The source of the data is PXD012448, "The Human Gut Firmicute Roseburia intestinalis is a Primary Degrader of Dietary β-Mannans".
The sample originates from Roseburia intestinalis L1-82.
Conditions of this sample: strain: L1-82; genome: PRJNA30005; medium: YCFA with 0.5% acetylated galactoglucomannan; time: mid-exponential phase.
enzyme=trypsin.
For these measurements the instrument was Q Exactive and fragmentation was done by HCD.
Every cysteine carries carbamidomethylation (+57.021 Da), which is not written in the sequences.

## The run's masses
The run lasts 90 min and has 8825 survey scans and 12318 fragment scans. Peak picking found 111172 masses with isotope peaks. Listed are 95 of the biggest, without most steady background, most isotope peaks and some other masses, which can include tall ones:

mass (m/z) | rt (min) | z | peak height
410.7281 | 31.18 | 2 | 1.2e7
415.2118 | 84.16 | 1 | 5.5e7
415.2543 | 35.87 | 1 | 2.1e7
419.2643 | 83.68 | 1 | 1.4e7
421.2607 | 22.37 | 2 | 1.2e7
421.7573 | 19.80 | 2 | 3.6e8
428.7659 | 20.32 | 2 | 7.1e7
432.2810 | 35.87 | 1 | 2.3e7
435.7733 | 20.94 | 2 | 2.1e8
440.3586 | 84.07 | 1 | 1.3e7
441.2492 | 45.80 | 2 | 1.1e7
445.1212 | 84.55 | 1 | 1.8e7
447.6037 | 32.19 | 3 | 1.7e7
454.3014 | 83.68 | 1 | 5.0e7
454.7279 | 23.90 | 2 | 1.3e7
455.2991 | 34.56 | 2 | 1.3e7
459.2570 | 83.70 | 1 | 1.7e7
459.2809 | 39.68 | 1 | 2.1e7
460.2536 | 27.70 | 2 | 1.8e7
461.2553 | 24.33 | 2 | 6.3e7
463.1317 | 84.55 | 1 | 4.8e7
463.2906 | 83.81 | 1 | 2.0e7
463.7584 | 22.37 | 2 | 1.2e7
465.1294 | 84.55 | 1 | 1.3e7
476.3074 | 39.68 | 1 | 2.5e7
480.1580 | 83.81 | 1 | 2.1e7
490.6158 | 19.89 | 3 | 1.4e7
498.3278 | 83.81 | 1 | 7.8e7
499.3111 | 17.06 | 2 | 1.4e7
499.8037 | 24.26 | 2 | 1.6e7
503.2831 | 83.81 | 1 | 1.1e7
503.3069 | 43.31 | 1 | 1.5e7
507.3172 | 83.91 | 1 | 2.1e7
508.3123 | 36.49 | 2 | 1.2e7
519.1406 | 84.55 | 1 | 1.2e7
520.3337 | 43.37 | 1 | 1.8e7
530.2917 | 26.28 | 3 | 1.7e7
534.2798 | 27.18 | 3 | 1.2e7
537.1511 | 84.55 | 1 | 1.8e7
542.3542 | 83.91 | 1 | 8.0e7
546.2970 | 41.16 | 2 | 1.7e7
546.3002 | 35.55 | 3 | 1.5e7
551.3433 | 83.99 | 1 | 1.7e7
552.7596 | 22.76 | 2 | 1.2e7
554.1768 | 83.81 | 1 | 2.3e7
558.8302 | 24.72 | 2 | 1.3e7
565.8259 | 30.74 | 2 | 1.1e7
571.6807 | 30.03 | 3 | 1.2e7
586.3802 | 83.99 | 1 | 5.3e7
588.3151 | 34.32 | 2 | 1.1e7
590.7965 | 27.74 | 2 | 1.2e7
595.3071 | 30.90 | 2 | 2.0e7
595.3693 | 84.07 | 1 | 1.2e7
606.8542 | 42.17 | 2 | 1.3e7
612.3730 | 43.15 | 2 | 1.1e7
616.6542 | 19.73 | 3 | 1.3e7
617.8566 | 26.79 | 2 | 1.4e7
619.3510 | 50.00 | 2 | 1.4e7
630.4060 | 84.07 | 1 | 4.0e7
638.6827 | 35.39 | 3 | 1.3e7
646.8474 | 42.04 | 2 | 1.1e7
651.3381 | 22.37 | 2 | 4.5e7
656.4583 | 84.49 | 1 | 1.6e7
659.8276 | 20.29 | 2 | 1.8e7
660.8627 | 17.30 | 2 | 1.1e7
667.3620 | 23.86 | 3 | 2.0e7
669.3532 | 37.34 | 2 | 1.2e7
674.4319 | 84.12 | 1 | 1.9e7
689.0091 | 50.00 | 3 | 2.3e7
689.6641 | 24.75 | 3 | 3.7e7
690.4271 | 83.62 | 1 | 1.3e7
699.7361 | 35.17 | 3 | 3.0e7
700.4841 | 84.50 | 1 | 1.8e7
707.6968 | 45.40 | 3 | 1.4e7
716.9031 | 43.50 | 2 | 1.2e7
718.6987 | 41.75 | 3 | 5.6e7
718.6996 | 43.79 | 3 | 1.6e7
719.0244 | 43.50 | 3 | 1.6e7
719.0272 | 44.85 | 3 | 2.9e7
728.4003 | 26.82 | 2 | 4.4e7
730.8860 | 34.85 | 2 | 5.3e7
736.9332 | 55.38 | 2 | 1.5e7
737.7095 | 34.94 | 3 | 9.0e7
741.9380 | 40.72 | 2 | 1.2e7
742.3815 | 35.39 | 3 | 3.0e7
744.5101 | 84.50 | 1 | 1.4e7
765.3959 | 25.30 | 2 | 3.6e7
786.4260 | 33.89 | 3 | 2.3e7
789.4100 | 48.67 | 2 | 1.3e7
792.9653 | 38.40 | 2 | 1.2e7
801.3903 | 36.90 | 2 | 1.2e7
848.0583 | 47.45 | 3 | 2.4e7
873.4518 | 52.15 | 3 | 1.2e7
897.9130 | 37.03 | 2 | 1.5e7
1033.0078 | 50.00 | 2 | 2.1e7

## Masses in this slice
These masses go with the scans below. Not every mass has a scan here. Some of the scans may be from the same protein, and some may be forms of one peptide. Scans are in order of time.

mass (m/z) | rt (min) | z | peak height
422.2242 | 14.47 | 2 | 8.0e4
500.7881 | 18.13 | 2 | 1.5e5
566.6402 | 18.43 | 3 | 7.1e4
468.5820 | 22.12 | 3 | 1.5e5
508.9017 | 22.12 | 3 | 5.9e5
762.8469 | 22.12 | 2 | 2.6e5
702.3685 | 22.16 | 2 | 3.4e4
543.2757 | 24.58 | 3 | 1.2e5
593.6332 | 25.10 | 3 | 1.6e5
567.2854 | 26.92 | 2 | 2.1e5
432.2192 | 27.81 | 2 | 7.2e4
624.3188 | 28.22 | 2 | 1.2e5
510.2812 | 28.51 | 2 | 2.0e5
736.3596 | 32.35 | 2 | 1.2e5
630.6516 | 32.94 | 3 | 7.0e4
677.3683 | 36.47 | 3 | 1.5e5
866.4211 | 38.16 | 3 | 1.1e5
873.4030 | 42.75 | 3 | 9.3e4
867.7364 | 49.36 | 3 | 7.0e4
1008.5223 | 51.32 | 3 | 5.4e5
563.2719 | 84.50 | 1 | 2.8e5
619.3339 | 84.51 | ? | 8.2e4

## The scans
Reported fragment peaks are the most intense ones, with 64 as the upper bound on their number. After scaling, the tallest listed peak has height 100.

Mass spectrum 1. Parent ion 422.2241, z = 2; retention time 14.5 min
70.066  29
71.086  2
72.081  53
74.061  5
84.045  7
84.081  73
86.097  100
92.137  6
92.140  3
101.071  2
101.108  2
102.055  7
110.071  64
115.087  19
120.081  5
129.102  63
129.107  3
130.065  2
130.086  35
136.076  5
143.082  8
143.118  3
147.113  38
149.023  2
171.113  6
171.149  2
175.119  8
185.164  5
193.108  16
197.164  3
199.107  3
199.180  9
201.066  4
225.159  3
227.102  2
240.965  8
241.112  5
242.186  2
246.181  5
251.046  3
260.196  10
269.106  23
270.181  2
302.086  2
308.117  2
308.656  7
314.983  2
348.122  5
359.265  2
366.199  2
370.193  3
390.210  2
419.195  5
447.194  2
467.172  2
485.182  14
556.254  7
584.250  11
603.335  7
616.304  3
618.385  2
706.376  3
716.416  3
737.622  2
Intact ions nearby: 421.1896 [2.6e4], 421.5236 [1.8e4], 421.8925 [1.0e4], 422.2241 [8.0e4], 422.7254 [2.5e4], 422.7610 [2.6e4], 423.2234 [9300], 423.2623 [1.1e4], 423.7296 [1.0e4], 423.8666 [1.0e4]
Matches:
- HMTDVLK (confidence 99%)
Peak labels: 72.081 -> immonium V, 74.061 -> immonium T, 84.081 -> immonium K-NH3, 86.097 -> immonium L/I, 101.108 -> immonium K, 110.071 -> immonium H, 129.102 -> y1-H2O, 130.086 -> y1-NH3, 147.113 -> y1, 241.112 -> a2, 242.186 -> y2-H2O, 260.196 -> y2, 269.106 -> b2, 348.122 -> MTD internal, 359.265 -> y3, 467.172 -> b4-H2O, 485.182 -> b4, 556.254 -> a5, 584.250 -> b5, 706.376 -> y6

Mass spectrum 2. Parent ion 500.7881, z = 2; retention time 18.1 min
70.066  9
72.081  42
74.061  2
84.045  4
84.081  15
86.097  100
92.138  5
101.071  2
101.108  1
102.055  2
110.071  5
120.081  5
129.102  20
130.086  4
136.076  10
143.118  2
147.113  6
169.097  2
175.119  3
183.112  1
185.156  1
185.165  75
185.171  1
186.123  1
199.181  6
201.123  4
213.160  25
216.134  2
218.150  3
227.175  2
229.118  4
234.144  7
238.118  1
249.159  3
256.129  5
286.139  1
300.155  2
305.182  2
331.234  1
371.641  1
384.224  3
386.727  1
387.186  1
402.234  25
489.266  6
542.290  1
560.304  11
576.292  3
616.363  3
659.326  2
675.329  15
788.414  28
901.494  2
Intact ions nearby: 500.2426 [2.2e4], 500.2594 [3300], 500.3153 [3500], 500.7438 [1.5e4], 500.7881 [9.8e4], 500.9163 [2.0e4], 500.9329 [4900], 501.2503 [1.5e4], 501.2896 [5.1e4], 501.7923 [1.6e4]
Matches:
- VILDASPASK (confidence 99%)
Peak labels: 70.066 -> immonium P, 72.081 -> immonium V, 84.081 -> immonium K-NH3, 86.097 -> immonium L/I, 101.108 -> immonium K, 129.102 -> y1-H2O, 130.086 -> y1-NH3, 147.113 -> y1, 169.097 -> PA internal, 185.165 -> a2, 199.181 -> IL-CO internal, 201.123 -> LD-CO internal, 213.160 -> b2, 216.134 -> y2-H2O, 227.175 -> IL internal, 229.118 -> LD internal, 234.144 -> y2, 238.118 -> ASP-H2O internal, 256.129 -> ASP internal, 300.155 -> LDA internal, 305.182 -> y3, 384.224 -> y4-H2O, 387.186 -> LDAS internal, 402.234 -> y4, 489.266 -> y5, 542.290 -> y6-H2O, 560.304 -> y6, 675.329 -> y7, 788.414 -> y8, 901.494 -> y9

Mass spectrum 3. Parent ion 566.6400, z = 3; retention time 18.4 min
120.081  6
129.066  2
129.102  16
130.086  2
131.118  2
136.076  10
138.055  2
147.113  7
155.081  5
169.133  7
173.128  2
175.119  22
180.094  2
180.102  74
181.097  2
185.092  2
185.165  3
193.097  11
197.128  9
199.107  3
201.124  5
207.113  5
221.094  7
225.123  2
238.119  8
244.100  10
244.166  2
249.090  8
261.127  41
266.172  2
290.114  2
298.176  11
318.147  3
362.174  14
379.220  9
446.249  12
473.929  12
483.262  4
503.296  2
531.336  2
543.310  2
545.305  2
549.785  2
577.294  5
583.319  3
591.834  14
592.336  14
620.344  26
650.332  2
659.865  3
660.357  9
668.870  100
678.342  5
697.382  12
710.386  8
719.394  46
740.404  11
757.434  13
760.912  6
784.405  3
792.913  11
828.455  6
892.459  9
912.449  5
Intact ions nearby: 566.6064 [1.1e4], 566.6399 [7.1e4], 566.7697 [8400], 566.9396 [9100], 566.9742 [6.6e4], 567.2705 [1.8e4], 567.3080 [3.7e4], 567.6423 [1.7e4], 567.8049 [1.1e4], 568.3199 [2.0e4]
Matches:
- IM(ox)TPGPTQVPETVRR (confidence 99%)
Peak labels: 155.081 -> PG internal, 173.128 -> TV-CO internal, 175.119 -> y1, 181.097 -> TP-H2O internal, 197.128 -> b2-CH4SO, 199.107 -> TP internal, 201.124 -> TV internal, 221.094 -> M(ox)T-CO internal, 249.090 -> M(ox)T internal, 261.127 -> b2, 266.172 -> y4^2+, 298.176 -> b3-CH4SO, 362.174 -> b3, 379.220 -> y6^2+, 446.249 -> y12^3+, 531.336 -> y4, 543.310 -> y9^2+, 545.305 -> p-CH4SO^3+, 583.319 -> y10-NH3^2+, 591.834 -> y10^2+, 592.336 -> y10^2+ iso1, 620.344 -> y11^2+, 659.865 -> y12-H2O^2+, 660.357 -> y12-NH3^2+, 668.870 -> y12^2+, 710.386 -> y13-H2O^2+, 719.394 -> y13^2+, 740.404 -> y6-NH3, 757.434 -> y6, 760.912 -> y14-CH4SO^2+, 784.405 -> y14-NH3^2+, 792.913 -> y14^2+

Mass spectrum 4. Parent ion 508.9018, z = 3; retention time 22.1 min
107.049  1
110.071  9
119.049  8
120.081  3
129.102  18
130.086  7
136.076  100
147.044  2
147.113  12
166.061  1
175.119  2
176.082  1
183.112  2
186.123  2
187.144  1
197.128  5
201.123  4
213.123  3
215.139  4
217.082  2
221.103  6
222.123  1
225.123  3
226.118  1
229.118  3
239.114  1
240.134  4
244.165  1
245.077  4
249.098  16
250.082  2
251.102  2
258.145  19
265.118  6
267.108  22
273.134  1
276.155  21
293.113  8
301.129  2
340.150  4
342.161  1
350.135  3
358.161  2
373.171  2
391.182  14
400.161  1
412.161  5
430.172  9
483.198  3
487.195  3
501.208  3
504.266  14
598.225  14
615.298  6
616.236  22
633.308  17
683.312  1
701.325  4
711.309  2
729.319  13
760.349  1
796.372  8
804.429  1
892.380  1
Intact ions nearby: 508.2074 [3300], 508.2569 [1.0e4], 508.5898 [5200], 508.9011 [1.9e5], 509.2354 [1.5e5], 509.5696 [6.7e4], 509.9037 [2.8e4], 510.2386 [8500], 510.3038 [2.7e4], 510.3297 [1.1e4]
Matches:
- EHYADIYEIDEK (confidence 99%)
Peak labels: 110.071 -> immonium H, 129.102 -> y1-H2O, 130.086 -> y1-NH3, 136.076 -> immonium Y, 147.113 -> y1, 201.123 -> DI-CO internal, 217.082 -> DE-CO internal, 229.118 -> DI internal, 239.114 -> a2, 245.077 -> DE internal, 249.098 -> b2-H2O, 258.145 -> y2-H2O, 265.118 -> YE-CO internal, 267.108 -> b2, 273.134 -> HY-CO internal, 276.155 -> y2, 293.113 -> YE internal, 301.129 -> HY internal, 340.150 -> EID-H2O internal, 350.135 -> YAD internal, 358.161 -> EID internal, 373.171 -> y3-H2O, 391.182 -> y3, 412.161 -> b3-H2O, 430.172 -> b3, 483.198 -> b4-H2O, 487.195 -> HYAD internal, 501.208 -> b4, 504.266 -> y4, 598.225 -> b5-H2O, 615.298 -> y5-H2O, 616.236 -> b5, 633.308 -> y5, 701.325 -> a6, 711.309 -> b6-H2O, 729.319 -> b6, 796.372 -> y6, 892.380 -> b7

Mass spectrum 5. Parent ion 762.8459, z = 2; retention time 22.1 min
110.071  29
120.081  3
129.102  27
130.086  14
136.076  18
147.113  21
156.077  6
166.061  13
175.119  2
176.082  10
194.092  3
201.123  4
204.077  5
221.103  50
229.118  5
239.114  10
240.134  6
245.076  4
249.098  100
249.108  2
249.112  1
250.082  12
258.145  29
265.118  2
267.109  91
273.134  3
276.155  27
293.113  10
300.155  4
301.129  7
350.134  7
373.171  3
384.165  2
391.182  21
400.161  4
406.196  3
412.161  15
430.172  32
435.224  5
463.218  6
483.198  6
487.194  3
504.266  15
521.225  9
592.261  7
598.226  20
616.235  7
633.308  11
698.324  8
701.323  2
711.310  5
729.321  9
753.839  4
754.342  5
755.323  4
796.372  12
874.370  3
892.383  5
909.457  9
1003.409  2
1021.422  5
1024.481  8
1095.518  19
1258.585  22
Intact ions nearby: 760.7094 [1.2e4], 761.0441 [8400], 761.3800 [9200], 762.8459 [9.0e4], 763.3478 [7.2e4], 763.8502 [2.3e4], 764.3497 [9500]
The same neutral mass as scan 4, at another charge and at about the same time. Recurring here: that scan's b6, b7, y1, y2, y3, y4, y5 and y6.
Matches:
- EHYADIYEIDEK (confidence 99%)
Peak labels: 110.071 -> immonium H, 129.102 -> y1-H2O, 130.086 -> y1-NH3, 136.076 -> immonium Y, 147.113 -> y1, 201.123 -> DI-CO internal, 229.118 -> DI internal, 239.114 -> a2, 245.076 -> DE internal, 249.098 -> b2-H2O, 258.145 -> y2-H2O, 265.118 -> YE-CO internal, 267.109 -> b2, 273.134 -> HY-CO internal, 276.155 -> y2, 293.113 -> YE internal, 300.155 -> ADI internal, 301.129 -> HY internal, 350.134 -> YAD internal, 373.171 -> y3-H2O, 391.182 -> y3, 406.196 -> IYE internal, 412.161 -> b3-H2O, 430.172 -> b3, 463.218 -> YADI internal, 483.198 -> b4-H2O, 487.194 -> HYAD internal, 504.266 -> y4, 521.225 -> DIYE internal, 598.226 -> b5-H2O, 616.235 -> b5, 633.308 -> y5, 698.324 -> y11^2+, 701.323 -> a6, 711.310 -> b6-H2O, 729.321 -> b6, 753.839 -> p-H2O^2+, 754.342 -> p-H2O^2+ iso1, 796.372 -> y6, 874.370 -> b7-H2O, 892.383 -> b7, 909.457 -> y7, 1003.409 -> b8-H2O, 1021.422 -> b8, 1024.481 -> y8, 1095.518 -> y9, 1258.585 -> y10

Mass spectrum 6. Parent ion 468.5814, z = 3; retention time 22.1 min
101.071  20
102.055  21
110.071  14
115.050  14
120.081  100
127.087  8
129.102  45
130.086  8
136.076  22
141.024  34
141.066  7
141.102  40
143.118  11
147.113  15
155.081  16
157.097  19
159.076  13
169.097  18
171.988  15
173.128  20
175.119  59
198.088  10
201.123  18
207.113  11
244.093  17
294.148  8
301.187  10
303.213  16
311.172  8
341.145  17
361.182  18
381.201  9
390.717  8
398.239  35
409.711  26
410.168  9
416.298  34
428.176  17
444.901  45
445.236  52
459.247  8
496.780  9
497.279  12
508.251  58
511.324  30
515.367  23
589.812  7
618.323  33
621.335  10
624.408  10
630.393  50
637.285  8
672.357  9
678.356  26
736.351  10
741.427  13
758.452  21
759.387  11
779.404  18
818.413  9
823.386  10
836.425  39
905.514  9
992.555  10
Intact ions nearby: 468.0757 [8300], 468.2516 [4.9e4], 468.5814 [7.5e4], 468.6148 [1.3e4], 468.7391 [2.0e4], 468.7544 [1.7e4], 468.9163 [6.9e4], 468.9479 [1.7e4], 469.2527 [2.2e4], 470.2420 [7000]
Matches:
- APGGESFQDVLKR (confidence 99%)
Peak labels: 101.071 -> immonium Q, 102.055 -> immonium E, 120.081 -> immonium F, 141.102 -> a2, 169.097 -> b2, 175.119 -> y1, 244.093 -> GGE internal, 303.213 -> y2, 341.145 -> PGGE internal, 416.298 -> y3, 428.176 -> PGGES internal, 444.901 -> y12^3+, 445.236 -> y12^3+ iso1, 496.780 -> y8^2+, 515.367 -> y4, 589.812 -> y10^2+, 618.323 -> y11^2+, 630.393 -> y5, 741.427 -> y6-NH3, 758.452 -> y6, 905.514 -> y7, 992.555 -> y8

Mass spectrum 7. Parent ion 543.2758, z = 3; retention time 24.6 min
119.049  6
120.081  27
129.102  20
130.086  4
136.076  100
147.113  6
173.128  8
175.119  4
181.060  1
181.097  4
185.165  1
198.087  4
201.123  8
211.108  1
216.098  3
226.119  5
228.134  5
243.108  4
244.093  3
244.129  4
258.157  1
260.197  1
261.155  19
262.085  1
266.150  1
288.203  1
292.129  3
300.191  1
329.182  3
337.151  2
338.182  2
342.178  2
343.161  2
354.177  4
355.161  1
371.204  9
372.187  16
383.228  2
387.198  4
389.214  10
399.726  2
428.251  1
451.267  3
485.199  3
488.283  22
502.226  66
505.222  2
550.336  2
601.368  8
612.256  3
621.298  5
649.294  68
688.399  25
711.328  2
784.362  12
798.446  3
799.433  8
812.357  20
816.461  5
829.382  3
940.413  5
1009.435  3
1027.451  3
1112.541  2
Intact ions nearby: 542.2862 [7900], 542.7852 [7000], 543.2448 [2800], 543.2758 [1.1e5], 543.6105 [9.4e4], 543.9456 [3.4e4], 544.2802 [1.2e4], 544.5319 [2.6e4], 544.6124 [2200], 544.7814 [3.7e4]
Matches:
- RTEDFYQSLVQNK (confidence 99%)
Peak labels: 120.081 -> immonium F, 129.102 -> y1-H2O, 130.086 -> y1-NH3, 136.076 -> immonium Y, 147.113 -> y1, 173.128 -> SL-CO internal, 198.087 -> QS-H2O internal, 201.123 -> SL internal, 216.098 -> QS internal, 228.134 -> VQ internal, 243.108 -> QN internal, 244.129 -> y2-NH3, 258.157 -> b2, 261.155 -> y2, 292.129 -> YQ internal, 300.191 -> SLV internal, 329.182 -> QSL internal, 342.178 -> VQN internal, 371.204 -> y3-H2O, 372.187 -> y3-NH3, 387.198 -> b3, 389.214 -> y3, 399.726 -> y7-H2O^2+, 428.251 -> QSLV internal, 485.199 -> b4-NH3, 488.283 -> y4, 502.226 -> b4, 505.222 -> b8-H2O^2+, 601.368 -> y5, 621.298 -> a5, 649.294 -> b5, 688.399 -> y6, 784.362 -> a6, 798.446 -> y7-H2O, 799.433 -> y7-NH3, 812.357 -> b6, 816.461 -> y7, 940.413 -> b7, 1009.435 -> b8-H2O, 1027.451 -> b8

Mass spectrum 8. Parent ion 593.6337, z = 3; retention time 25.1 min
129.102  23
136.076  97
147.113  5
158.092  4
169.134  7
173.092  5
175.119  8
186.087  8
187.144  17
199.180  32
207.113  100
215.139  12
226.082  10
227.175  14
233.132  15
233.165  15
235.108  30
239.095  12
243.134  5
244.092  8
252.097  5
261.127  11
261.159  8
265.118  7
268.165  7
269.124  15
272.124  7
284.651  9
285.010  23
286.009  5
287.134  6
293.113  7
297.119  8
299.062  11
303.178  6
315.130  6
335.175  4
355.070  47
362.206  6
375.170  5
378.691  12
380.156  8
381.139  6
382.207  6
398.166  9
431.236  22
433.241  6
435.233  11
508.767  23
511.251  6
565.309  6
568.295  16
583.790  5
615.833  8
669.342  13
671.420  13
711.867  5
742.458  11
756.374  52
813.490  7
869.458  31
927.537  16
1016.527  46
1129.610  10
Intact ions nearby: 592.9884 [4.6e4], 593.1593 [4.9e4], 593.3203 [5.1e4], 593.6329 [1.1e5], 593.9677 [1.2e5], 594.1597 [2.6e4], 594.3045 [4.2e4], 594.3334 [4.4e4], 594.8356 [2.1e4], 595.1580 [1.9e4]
Matches:
- AYENATIFISTHGAAGR (confidence 99%)
Peak labels: 136.076 -> immonium Y, 158.092 -> y1-NH3, 173.092 -> AT internal, 175.119 -> y1, 186.087 -> NA internal, 187.144 -> TI-CO internal, 207.113 -> a2, 215.139 -> TI internal, 226.082 -> EN-H2O internal, 233.165 -> IF-CO internal, 235.108 -> b2, 244.092 -> EN internal, 261.159 -> IF internal, 265.118 -> YE-CO internal, 269.124 -> NAT-H2O internal, 284.651 -> y6^2+, 287.134 -> NAT internal, 293.113 -> YE internal, 297.119 -> ENA-H2O internal, 303.178 -> y3, 315.130 -> ENA internal, 335.175 -> y7^2+, 362.206 -> TIF internal, 378.691 -> y8^2+, 431.236 -> y5, 433.241 -> ATIF internal, 435.233 -> y9^2+, 508.767 -> y10^2+, 565.309 -> y11^2+, 568.295 -> y6, 615.833 -> y12^2+, 669.342 -> y7, 756.374 -> y8, 869.458 -> y9, 1016.527 -> y10, 1129.610 -> y11

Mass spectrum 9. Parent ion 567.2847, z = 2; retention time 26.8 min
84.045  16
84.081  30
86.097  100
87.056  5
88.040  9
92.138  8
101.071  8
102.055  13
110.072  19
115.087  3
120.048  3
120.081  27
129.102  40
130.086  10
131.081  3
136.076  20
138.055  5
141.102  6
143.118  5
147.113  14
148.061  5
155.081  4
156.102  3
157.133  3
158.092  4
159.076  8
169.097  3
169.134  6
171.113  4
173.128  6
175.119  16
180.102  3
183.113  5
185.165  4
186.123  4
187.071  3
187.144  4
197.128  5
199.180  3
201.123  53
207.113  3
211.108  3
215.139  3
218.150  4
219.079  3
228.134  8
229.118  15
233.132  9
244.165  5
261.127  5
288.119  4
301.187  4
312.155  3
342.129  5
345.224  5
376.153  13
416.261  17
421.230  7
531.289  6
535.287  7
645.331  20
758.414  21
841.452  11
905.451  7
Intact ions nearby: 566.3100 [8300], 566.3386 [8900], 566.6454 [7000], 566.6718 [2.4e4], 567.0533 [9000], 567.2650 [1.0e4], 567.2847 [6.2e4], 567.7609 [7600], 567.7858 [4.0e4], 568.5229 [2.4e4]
Matches:
- DIM(ox)LNDAGIR (confidence 99%)
Peak labels: 86.097 -> immonium L/I, 87.056 -> immonium N, 88.040 -> a1, 143.118 -> GI-CO internal, 158.092 -> y1-NH3, 159.076 -> DA-CO internal, 171.113 -> GI internal, 175.119 -> y1, 187.071 -> DA internal, 201.123 -> a2, 211.108 -> b2-H2O, 228.134 -> LN internal, 229.118 -> b2, 233.132 -> IM(ox)-CO internal, 261.127 -> IM(ox) internal, 312.155 -> b3-CH4SO, 345.224 -> y3, 376.153 -> b3, 416.261 -> y4, 531.289 -> y5, 535.287 -> p-CH4SO^2+, 645.331 -> y6, 758.414 -> y7, 841.452 -> y8-CH4SO, 905.451 -> y8

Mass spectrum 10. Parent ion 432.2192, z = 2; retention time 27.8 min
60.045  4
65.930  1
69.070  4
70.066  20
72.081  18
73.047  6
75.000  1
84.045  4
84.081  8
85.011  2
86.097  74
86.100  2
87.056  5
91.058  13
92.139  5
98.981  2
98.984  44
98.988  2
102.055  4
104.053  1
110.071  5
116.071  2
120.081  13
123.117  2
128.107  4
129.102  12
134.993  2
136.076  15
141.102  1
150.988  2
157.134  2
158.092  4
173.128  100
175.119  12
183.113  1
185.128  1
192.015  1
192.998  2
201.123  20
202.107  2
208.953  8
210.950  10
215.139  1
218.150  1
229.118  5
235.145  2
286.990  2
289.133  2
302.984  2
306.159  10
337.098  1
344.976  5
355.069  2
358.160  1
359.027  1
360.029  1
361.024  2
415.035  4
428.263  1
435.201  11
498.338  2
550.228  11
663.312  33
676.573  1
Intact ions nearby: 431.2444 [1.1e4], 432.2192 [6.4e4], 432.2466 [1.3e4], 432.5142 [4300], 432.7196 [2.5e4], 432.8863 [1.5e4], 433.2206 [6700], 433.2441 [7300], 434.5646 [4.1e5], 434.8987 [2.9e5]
Matches:
- SILDEMR (confidence 95%)
Peak labels: 60.045 -> a1, 84.045 -> immonium E-H2O, 86.097 -> immonium L/I, 102.055 -> immonium E, 104.053 -> immonium M, 158.092 -> y1-NH3, 173.128 -> a2, 175.119 -> y1, 183.113 -> b2-H2O, 201.123 -> b2, 229.118 -> LD internal, 289.133 -> y2-NH3, 306.159 -> y2, 358.160 -> LDE internal, 435.201 -> y3, 550.228 -> y4, 663.312 -> y5

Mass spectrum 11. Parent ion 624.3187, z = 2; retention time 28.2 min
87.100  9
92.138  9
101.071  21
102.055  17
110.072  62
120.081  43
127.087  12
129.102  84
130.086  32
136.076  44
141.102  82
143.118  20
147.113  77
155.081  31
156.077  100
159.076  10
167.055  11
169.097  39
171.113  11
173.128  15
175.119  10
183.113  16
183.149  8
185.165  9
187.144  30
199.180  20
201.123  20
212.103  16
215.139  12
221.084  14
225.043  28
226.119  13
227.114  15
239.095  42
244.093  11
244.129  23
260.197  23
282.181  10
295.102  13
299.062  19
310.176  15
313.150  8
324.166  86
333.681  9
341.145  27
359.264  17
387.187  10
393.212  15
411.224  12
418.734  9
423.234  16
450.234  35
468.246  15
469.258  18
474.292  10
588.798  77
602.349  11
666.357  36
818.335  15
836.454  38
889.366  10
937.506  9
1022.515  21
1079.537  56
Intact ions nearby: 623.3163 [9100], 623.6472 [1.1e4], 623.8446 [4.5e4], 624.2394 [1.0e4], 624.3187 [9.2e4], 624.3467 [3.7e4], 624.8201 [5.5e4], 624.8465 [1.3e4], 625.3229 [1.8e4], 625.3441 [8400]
Against scan 6, this peptide measures about 156.10 Da lighter. Shared peaks include that scan's b2. Shifted by that mass: that scan's y2 to 147.113 (y1 here), y3 to 260.197 (y2 here), y4 to 359.264 (y3 here), y5 to 474.292 (y4 here), y6 to 602.349 (y5 here).
Matches:
- APGGESFQDVLK (confidence 99%)
Peak labels: 101.071 -> immonium Q, 102.055 -> immonium E, 120.081 -> immonium F, 129.102 -> y1-H2O, 130.086 -> y1-NH3, 141.102 -> a2, 147.113 -> y1, 169.097 -> b2, 212.103 -> PGG internal, 226.119 -> b3, 244.093 -> GGE internal, 260.197 -> y2, 341.145 -> PGGE internal, 359.264 -> y3, 474.292 -> y4, 588.798 -> y11^2+, 602.349 -> y5, 836.454 -> y7, 889.366 -> b9, 1022.515 -> y9, 1079.537 -> y10

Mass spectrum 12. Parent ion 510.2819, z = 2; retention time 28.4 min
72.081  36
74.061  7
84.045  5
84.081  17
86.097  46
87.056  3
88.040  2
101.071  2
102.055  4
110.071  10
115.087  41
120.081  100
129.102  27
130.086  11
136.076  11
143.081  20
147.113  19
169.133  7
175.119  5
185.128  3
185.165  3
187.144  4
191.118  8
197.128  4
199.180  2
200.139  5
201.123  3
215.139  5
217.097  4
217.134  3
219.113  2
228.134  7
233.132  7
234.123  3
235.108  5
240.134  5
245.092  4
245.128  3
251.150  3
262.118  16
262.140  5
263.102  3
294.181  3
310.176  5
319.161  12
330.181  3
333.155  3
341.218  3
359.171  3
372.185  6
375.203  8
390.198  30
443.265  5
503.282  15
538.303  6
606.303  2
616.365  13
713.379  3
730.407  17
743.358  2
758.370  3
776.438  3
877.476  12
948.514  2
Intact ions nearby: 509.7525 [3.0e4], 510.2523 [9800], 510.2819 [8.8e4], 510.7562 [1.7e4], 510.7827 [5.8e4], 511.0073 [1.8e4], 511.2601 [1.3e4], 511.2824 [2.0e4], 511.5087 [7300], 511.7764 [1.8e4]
Matches:
- AAFNLIAGDK (confidence 99%)
Peak labels: 84.081 -> immonium K-NH3, 86.097 -> immonium L/I, 87.056 -> immonium N, 88.040 -> immonium D, 115.087 -> a2, 120.081 -> immonium F, 129.102 -> y1-H2O, 130.086 -> y1-NH3, 143.081 -> b2, 147.113 -> y1, 185.128 -> IA internal, 191.118 -> AF-CO internal, 200.139 -> NL-CO internal, 219.113 -> AF internal, 228.134 -> NL internal, 234.123 -> FN-CO internal, 262.118 -> FN internal, 262.140 -> y2, 319.161 -> y3, 333.155 -> AFN internal, 341.218 -> NLI internal, 372.185 -> y4-H2O, 375.203 -> FNL internal, 390.198 -> y4, 503.282 -> y5, 616.365 -> y6, 713.379 -> y7-NH3, 730.407 -> y7, 877.476 -> y8, 948.514 -> y9

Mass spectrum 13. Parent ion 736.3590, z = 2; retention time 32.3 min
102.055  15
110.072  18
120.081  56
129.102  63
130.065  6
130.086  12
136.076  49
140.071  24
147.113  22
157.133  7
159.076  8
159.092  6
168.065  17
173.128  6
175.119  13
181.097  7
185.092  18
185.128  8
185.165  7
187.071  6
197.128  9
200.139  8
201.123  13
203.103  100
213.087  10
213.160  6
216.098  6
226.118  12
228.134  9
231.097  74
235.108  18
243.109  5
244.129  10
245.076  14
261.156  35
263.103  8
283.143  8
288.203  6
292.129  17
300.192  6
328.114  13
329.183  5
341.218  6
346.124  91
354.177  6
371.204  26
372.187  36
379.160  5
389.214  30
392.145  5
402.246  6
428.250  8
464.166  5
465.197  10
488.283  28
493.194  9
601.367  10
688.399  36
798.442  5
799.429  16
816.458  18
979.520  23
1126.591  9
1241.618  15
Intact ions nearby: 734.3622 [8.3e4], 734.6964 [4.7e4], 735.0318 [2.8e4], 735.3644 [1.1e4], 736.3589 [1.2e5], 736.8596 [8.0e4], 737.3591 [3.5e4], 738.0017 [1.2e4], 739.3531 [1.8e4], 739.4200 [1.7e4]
Against scan 7, the neutral mass is about 156.10 Da lighter. Shared peaks include scan 7's y1, y2, y3, y4, y5, y6 and y7. Moved by the same mass: that scan's b3 to 231.097 (b2 here), b4 to 346.124 (b3 here), b5 to 493.194 (b4 here).
Matches:
- TEDFYQSLVQNK (confidence 99%)
Peak labels: 102.055 -> immonium E, 120.081 -> immonium F, 129.102 -> y1-H2O, 130.086 -> y1-NH3, 136.076 -> immonium Y, 147.113 -> y1, 173.128 -> SL-CO internal, 185.165 -> LV-CO internal, 200.139 -> VQ-CO internal, 201.123 -> SL internal, 203.103 -> a2, 213.087 -> b2-H2O, 213.160 -> LV internal, 216.098 -> QS internal, 228.134 -> VQ internal, 231.097 -> b2, 235.108 -> DF-CO internal, 243.109 -> QN internal, 244.129 -> y2-NH3, 245.076 -> ED internal, 261.156 -> y2, 263.103 -> DF internal, 292.129 -> YQ internal, 300.192 -> SLV internal, 328.114 -> b3-H2O, 329.183 -> QSL internal, 341.218 -> LVQ internal, 346.124 -> b3, 371.204 -> y3-H2O, 372.187 -> y3-NH3, 379.160 -> YQS internal, 389.214 -> y3, 392.145 -> EDF internal, 428.250 -> QSLV internal, 465.197 -> a4, 488.283 -> y4, 493.194 -> b4, 601.367 -> y5, 688.399 -> y6, 798.442 -> y7-H2O, 799.429 -> y7-NH3, 816.458 -> y7, 979.520 -> y8, 1126.591 -> y9, 1241.618 -> y10

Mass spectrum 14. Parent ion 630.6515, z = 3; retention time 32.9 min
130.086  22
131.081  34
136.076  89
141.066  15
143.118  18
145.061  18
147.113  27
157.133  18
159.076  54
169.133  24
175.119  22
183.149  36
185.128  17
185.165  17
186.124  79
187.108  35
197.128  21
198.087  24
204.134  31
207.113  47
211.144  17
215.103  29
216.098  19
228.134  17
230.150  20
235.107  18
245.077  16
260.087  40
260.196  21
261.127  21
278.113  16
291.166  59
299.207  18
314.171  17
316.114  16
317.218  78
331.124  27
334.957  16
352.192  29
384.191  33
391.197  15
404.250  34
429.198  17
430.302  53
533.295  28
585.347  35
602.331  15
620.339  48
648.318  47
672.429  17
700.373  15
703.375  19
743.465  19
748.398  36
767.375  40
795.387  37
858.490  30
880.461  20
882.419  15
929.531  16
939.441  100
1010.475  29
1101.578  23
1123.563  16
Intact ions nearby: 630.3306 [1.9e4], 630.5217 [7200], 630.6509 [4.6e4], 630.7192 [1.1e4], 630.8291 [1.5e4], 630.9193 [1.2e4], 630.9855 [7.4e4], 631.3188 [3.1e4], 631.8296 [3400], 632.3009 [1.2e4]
Matches:
- TKYNIM(ox)LAGSFDELSGK (confidence 99%)
Peak labels: 130.086 -> y1-NH3, 136.076 -> immonium Y, 147.113 -> y1, 186.124 -> y2-H2O, 187.108 -> y2-NH3, 198.087 -> AGS-H2O internal, 204.134 -> y2, 216.098 -> AGS internal, 230.150 -> b2, 291.166 -> y3, 384.191 -> b6^2+, 391.197 -> YNI internal, 404.250 -> y4, 533.295 -> y5, 602.331 -> b5-H2O, 620.339 -> b5, 648.318 -> y6, 703.375 -> b6-CH4SO, 767.375 -> b6, 795.387 -> y7, 880.461 -> b7, 882.419 -> y8, 939.441 -> y9, 1010.475 -> y10, 1123.563 -> y11

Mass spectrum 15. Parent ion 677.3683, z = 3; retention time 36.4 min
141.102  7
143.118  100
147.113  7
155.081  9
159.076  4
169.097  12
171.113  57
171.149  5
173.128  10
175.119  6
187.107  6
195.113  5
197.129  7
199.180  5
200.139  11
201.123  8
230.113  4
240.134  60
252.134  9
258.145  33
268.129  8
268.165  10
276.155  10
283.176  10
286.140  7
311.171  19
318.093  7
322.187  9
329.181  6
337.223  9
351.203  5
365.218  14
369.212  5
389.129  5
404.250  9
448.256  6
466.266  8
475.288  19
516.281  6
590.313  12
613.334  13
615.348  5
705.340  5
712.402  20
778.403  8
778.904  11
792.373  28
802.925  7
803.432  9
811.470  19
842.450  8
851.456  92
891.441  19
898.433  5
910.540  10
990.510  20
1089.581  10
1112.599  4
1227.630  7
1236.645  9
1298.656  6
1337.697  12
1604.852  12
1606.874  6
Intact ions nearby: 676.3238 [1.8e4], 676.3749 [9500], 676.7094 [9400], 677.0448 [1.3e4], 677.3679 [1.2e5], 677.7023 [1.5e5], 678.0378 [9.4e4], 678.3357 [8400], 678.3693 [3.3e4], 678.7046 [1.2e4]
Matches:
- AVSAPPGLTFVVVSDDAKEK (confidence 99%)
Peak labels: 141.102 -> AP-CO internal, 143.118 -> a2, 147.113 -> y1, 155.081 -> PG internal, 159.076 -> SA internal, 169.097 -> AP internal, 171.113 -> b2, 187.107 -> VS internal, 195.113 -> PP internal, 200.139 -> AK internal, 240.134 -> b3-H2O, 252.134 -> PPG internal, 258.145 -> b3, 268.165 -> PGL internal, 276.155 -> y2, 311.171 -> b4-H2O, 318.093 -> SDD internal, 329.181 -> b4, 365.218 -> PPGL internal, 369.212 -> PGLT internal, 389.129 -> SDDA internal, 404.250 -> y3, 466.266 -> PPGLT internal, 475.288 -> y4, 516.281 -> PGLTF internal, 590.313 -> y5, 613.334 -> PPGLTF internal, 615.348 -> PGLTFV internal, 705.340 -> y6, 792.373 -> y7, 802.925 -> y15^2+, 803.432 -> y15^2+ iso1, 842.450 -> y16-H2O^2+, 851.456 -> y16^2+, 891.441 -> y8, 990.510 -> y9, 1089.581 -> y10, 1236.645 -> y11, 1337.697 -> y12, 1604.852 -> y15

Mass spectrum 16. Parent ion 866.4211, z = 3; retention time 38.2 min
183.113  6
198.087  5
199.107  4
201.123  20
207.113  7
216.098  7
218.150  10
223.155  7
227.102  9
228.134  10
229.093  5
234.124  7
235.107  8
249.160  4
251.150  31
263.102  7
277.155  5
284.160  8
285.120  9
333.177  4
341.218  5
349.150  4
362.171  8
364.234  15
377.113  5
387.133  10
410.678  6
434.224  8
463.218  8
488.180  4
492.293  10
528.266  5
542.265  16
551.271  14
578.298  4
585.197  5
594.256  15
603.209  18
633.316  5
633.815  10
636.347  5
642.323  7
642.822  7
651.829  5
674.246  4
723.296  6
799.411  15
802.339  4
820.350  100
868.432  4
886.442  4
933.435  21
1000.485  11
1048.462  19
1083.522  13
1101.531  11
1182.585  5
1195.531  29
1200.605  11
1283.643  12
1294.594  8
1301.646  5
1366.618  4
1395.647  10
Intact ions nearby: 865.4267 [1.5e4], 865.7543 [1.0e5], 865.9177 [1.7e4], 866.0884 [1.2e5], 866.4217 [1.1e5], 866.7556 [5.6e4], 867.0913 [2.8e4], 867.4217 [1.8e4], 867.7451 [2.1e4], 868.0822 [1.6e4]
Matches:
- LHLQSGYSNTVTVFDIPECTDAK isolated at M+2 (confidence 99%)
Peak labels: 198.087 -> QS-H2O internal, 199.107 -> PE-CO internal, 201.123 -> y2-NH3, 216.098 -> QS internal, 218.150 -> y2, 223.155 -> a2, 227.102 -> PE internal, 235.107 -> FD-CO internal, 251.150 -> b2, 263.102 -> FD internal, 333.177 -> y3, 362.171 -> VFD internal, 364.234 -> b3, 377.113 -> CTD internal, 387.133 -> PEC internal, 410.678 -> y7^2+, 434.224 -> y4, 463.218 -> TVFD internal, 488.180 -> PECT internal, 492.293 -> b4, 542.265 -> b10-H2O^2+, 551.271 -> b10^2+, 594.256 -> y5, 603.209 -> PECTD internal, 636.347 -> b6, 642.323 -> b12-H2O^2+, 642.822 -> b12-H2O^2+ iso1, 674.246 -> PECTDA internal, 723.296 -> y6, 799.411 -> b7, 802.339 -> y7-H2O, 820.350 -> y7, 868.432 -> b8-H2O, 886.442 -> b8, 933.435 -> y8, 1000.485 -> b9, 1048.462 -> y9, 1083.522 -> b10-H2O, 1101.531 -> b10, 1182.585 -> b11-H2O, 1195.531 -> y10, 1200.605 -> b11, 1283.643 -> b12-H2O, 1294.594 -> y11, 1301.646 -> b12, 1395.647 -> y12

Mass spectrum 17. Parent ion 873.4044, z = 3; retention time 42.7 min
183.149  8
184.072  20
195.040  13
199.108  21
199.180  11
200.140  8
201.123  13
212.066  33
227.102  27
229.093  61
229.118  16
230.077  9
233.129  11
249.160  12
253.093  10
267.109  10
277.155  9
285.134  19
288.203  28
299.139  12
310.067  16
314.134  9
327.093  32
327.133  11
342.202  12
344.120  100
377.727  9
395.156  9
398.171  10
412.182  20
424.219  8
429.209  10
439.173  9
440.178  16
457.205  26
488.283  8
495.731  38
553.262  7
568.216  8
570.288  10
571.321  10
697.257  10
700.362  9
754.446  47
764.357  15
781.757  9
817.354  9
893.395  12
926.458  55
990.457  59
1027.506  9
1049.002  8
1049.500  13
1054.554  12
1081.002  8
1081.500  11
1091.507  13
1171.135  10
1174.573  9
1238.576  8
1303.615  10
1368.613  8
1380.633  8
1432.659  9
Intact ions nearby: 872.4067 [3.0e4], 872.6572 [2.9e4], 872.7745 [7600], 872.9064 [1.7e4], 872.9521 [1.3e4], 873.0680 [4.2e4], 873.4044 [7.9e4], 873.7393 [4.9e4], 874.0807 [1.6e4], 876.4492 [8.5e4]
Matches:
- NNDILIWDHEEFTPEEM(ox)AEIR isolated at M+1 (confidence 99%)
Peak labels: 199.108 -> TP internal, 201.123 -> DI-CO internal, 212.066 -> b2-NH3, 227.102 -> PE internal, 229.093 -> b2, 229.118 -> DI internal, 230.077 -> ND internal, 253.093 -> DH internal, 267.109 -> HE internal, 288.203 -> y2, 327.093 -> b3-NH3, 342.202 -> DIL internal, 344.120 -> b3, 429.209 -> a4, 439.173 -> WDH internal, 440.178 -> b4-NH3, 457.205 -> b4, 488.283 -> y4, 495.731 -> y8^2+, 553.262 -> b5-NH3, 568.216 -> WDHE internal, 570.288 -> b5, 571.321 -> y5-CH4SO, 700.362 -> y6-CH4SO, 764.357 -> y6, 817.354 -> y13^2+, 893.395 -> y7, 926.458 -> y8-CH4SO, 990.457 -> y8, 1027.506 -> y9-CH4SO, 1049.002 -> y17-CH4SO^2+, 1049.500 -> y17-CH4SO^2+ iso1, 1081.002 -> y17^2+, 1081.500 -> y17^2+ iso1, 1091.507 -> y9, 1174.573 -> y10-CH4SO, 1238.576 -> y10, 1303.615 -> y11-CH4SO, 1432.659 -> y12-CH4SO

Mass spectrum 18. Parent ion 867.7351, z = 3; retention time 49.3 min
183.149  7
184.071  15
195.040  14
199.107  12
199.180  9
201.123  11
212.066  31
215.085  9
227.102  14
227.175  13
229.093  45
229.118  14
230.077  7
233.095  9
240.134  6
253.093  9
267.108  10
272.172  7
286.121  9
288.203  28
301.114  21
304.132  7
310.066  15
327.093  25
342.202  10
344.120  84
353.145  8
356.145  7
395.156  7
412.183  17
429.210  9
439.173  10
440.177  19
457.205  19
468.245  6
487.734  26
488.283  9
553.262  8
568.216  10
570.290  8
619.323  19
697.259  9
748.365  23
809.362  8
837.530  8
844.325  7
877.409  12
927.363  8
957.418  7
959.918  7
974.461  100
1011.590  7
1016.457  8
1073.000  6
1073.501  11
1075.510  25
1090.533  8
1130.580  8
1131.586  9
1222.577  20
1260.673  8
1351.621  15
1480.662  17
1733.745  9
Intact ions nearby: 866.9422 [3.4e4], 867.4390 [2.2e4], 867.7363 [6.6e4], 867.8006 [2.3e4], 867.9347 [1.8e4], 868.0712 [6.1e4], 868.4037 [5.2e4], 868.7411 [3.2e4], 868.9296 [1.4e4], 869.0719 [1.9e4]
Matches:
- NNDILIWDHEEFTPEEMAEIR (confidence 99%)
Peak labels: 199.107 -> TP internal, 199.180 -> IL-CO internal, 201.123 -> DI-CO internal, 212.066 -> b2-NH3, 227.102 -> PE internal, 227.175 -> IL internal, 229.093 -> b2, 229.118 -> DI internal, 230.077 -> ND internal, 253.093 -> DH internal, 267.108 -> HE internal, 288.203 -> y2, 327.093 -> b3-NH3, 342.202 -> DIL internal, 344.120 -> b3, 356.145 -> PEE internal, 429.210 -> a4, 439.173 -> WDH internal, 440.177 -> b4-NH3, 457.205 -> b4, 487.734 -> y8^2+, 488.283 -> y4, 553.262 -> b5-NH3, 568.216 -> WDHE internal, 570.290 -> b5, 619.323 -> y5, 748.365 -> y6, 809.362 -> y13^2+, 877.409 -> y7, 959.918 -> y15^2+, 974.461 -> y8, 1016.457 -> y16^2+, 1073.000 -> y17^2+, 1073.501 -> y17^2+ iso1, 1075.510 -> y9, 1222.577 -> y10, 1351.621 -> y11, 1480.662 -> y12

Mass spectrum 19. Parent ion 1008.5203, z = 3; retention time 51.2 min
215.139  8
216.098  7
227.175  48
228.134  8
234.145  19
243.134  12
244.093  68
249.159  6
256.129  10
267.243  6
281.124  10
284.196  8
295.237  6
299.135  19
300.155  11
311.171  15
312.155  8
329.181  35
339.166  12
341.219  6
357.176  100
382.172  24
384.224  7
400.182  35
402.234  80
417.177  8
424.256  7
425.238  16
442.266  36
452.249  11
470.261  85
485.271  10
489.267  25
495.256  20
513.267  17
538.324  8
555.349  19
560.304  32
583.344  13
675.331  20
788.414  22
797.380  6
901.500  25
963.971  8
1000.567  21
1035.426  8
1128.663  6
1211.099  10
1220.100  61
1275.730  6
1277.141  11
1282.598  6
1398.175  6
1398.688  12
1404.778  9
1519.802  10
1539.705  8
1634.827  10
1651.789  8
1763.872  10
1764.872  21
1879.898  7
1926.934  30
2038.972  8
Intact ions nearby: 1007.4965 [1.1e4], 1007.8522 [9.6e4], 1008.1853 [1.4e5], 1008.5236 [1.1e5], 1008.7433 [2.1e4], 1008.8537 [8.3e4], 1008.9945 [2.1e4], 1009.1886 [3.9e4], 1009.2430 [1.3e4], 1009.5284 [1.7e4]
Matches:
- IIGGEIPSNTIYEDDEFKVILDASPASK isolated at M+2 (confidence 99%)
Peak labels: 215.139 -> TI internal, 216.098 -> NT internal, 227.175 -> b2, 228.134 -> IGG internal, 234.145 -> y2, 243.134 -> EI internal, 244.093 -> GGE internal, 256.129 -> ASP internal, 281.124 -> PSN-H2O internal, 284.196 -> b3, 299.135 -> PSN internal, 300.155 -> GEI internal, 311.171 -> NTI-H2O internal, 329.181 -> NTI internal, 341.219 -> b4, 357.176 -> IGGE internal, 384.224 -> y4-H2O, 400.182 -> PSNT internal, 402.234 -> y4, 442.266 -> a5, 452.249 -> b5-H2O, 470.261 -> b5, 489.267 -> y5, 513.267 -> PSNTI internal, 555.349 -> a6, 560.304 -> y6, 583.344 -> b6, 675.331 -> y7, 788.414 -> y8, 901.500 -> y9, 963.971 -> y17^2+, 1000.567 -> y10, 1128.663 -> y11, 1211.099 -> y22-H2O^2+, 1220.100 -> y22^2+, 1275.730 -> y12, 1398.175 -> y26^2+, 1398.688 -> y26^2+ iso1, 1404.778 -> y13, 1519.802 -> y14, 1634.827 -> y15, 1763.872 -> y16, 1764.872 -> y16 iso1, 1926.934 -> y17

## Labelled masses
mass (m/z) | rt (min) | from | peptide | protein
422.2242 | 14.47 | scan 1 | HMTDVLK | Histidine triad domain protein (C7G5S1)
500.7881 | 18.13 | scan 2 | VILDASPASK | Histidine triad domain protein (C7G5S1)
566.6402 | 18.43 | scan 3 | IM(ox)TPGPTQVPETVRR | Aminotransferase, class V (C7GDT3)
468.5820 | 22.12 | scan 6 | APGGESFQDVLKR | pspA
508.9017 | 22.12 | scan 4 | EHYADIYEIDEK | Histidine triad domain protein (C7G5S1)
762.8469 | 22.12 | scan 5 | EHYADIYEIDEK | Histidine triad domain protein (C7G5S1)
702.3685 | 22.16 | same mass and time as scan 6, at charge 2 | APGGESFQDVLKR | pspA
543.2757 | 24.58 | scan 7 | RTEDFYQSLVQNK | pspA
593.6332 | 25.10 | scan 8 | AYENATIFISTHGAAGR | pspA
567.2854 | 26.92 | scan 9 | DIM(ox)LNDAGIR | pspA
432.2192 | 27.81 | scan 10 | SILDEMR | Aminotransferase, class V (C7GDT3)
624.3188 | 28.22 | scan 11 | APGGESFQDVLK | pspA
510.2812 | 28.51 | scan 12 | AAFNLIAGDK | Aminotransferase, class V (C7GDT3)
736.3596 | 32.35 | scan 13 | TEDFYQSLVQNK | pspA
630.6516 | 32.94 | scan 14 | TKYNIM(ox)LAGSFDELSGK | Aminotransferase, class V (C7GDT3)
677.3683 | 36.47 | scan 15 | AVSAPPGLTFVVVSDDAKEK | Aminotransferase, class V (C7GDT3)
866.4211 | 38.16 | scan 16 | LHLQSGYSNTVTVFDIPECTDAK isolated at M+2 | Aminotransferase, class V (C7GDT3)
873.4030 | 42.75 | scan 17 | NNDILIWDHEEFTPEEM(ox)AEIR isolated at M+1 | Histidine triad domain protein (C7G5S1)
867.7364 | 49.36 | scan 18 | NNDILIWDHEEFTPEEMAEIR | Histidine triad domain protein (C7G5S1)
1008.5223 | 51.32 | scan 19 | IIGGEIPSNTIYEDDEFKVILDASPASK isolated at M+2 | Histidine triad domain protein (C7G5S1)
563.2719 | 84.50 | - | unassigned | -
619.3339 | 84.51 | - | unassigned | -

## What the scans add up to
- Scans 1, 2, 4, 5, 17, 18 and 19: 5 peptides of Histidine triad domain protein (ROSINTL182_05230, C7G5S1). These scans cover residues 30-57, 66-77, 92-98 and 132-152 of its 157 residues.
- Scans 3, 10, 12, 14, 15 and 16: 6 peptides of Aminotransferase, class V (ROSINTL182_08085, C7GDT3). These scans cover residues 8-22, 194-213, 254-263 and 287-333 of its 384 residues.
- Scans 6, 7, 8, 9, 11 and 13: 6 peptides of Phosphoglycerate mutase family protein (pspA, C7G9S0). These scans cover residues 45-54 and 137-178 of its 226 residues.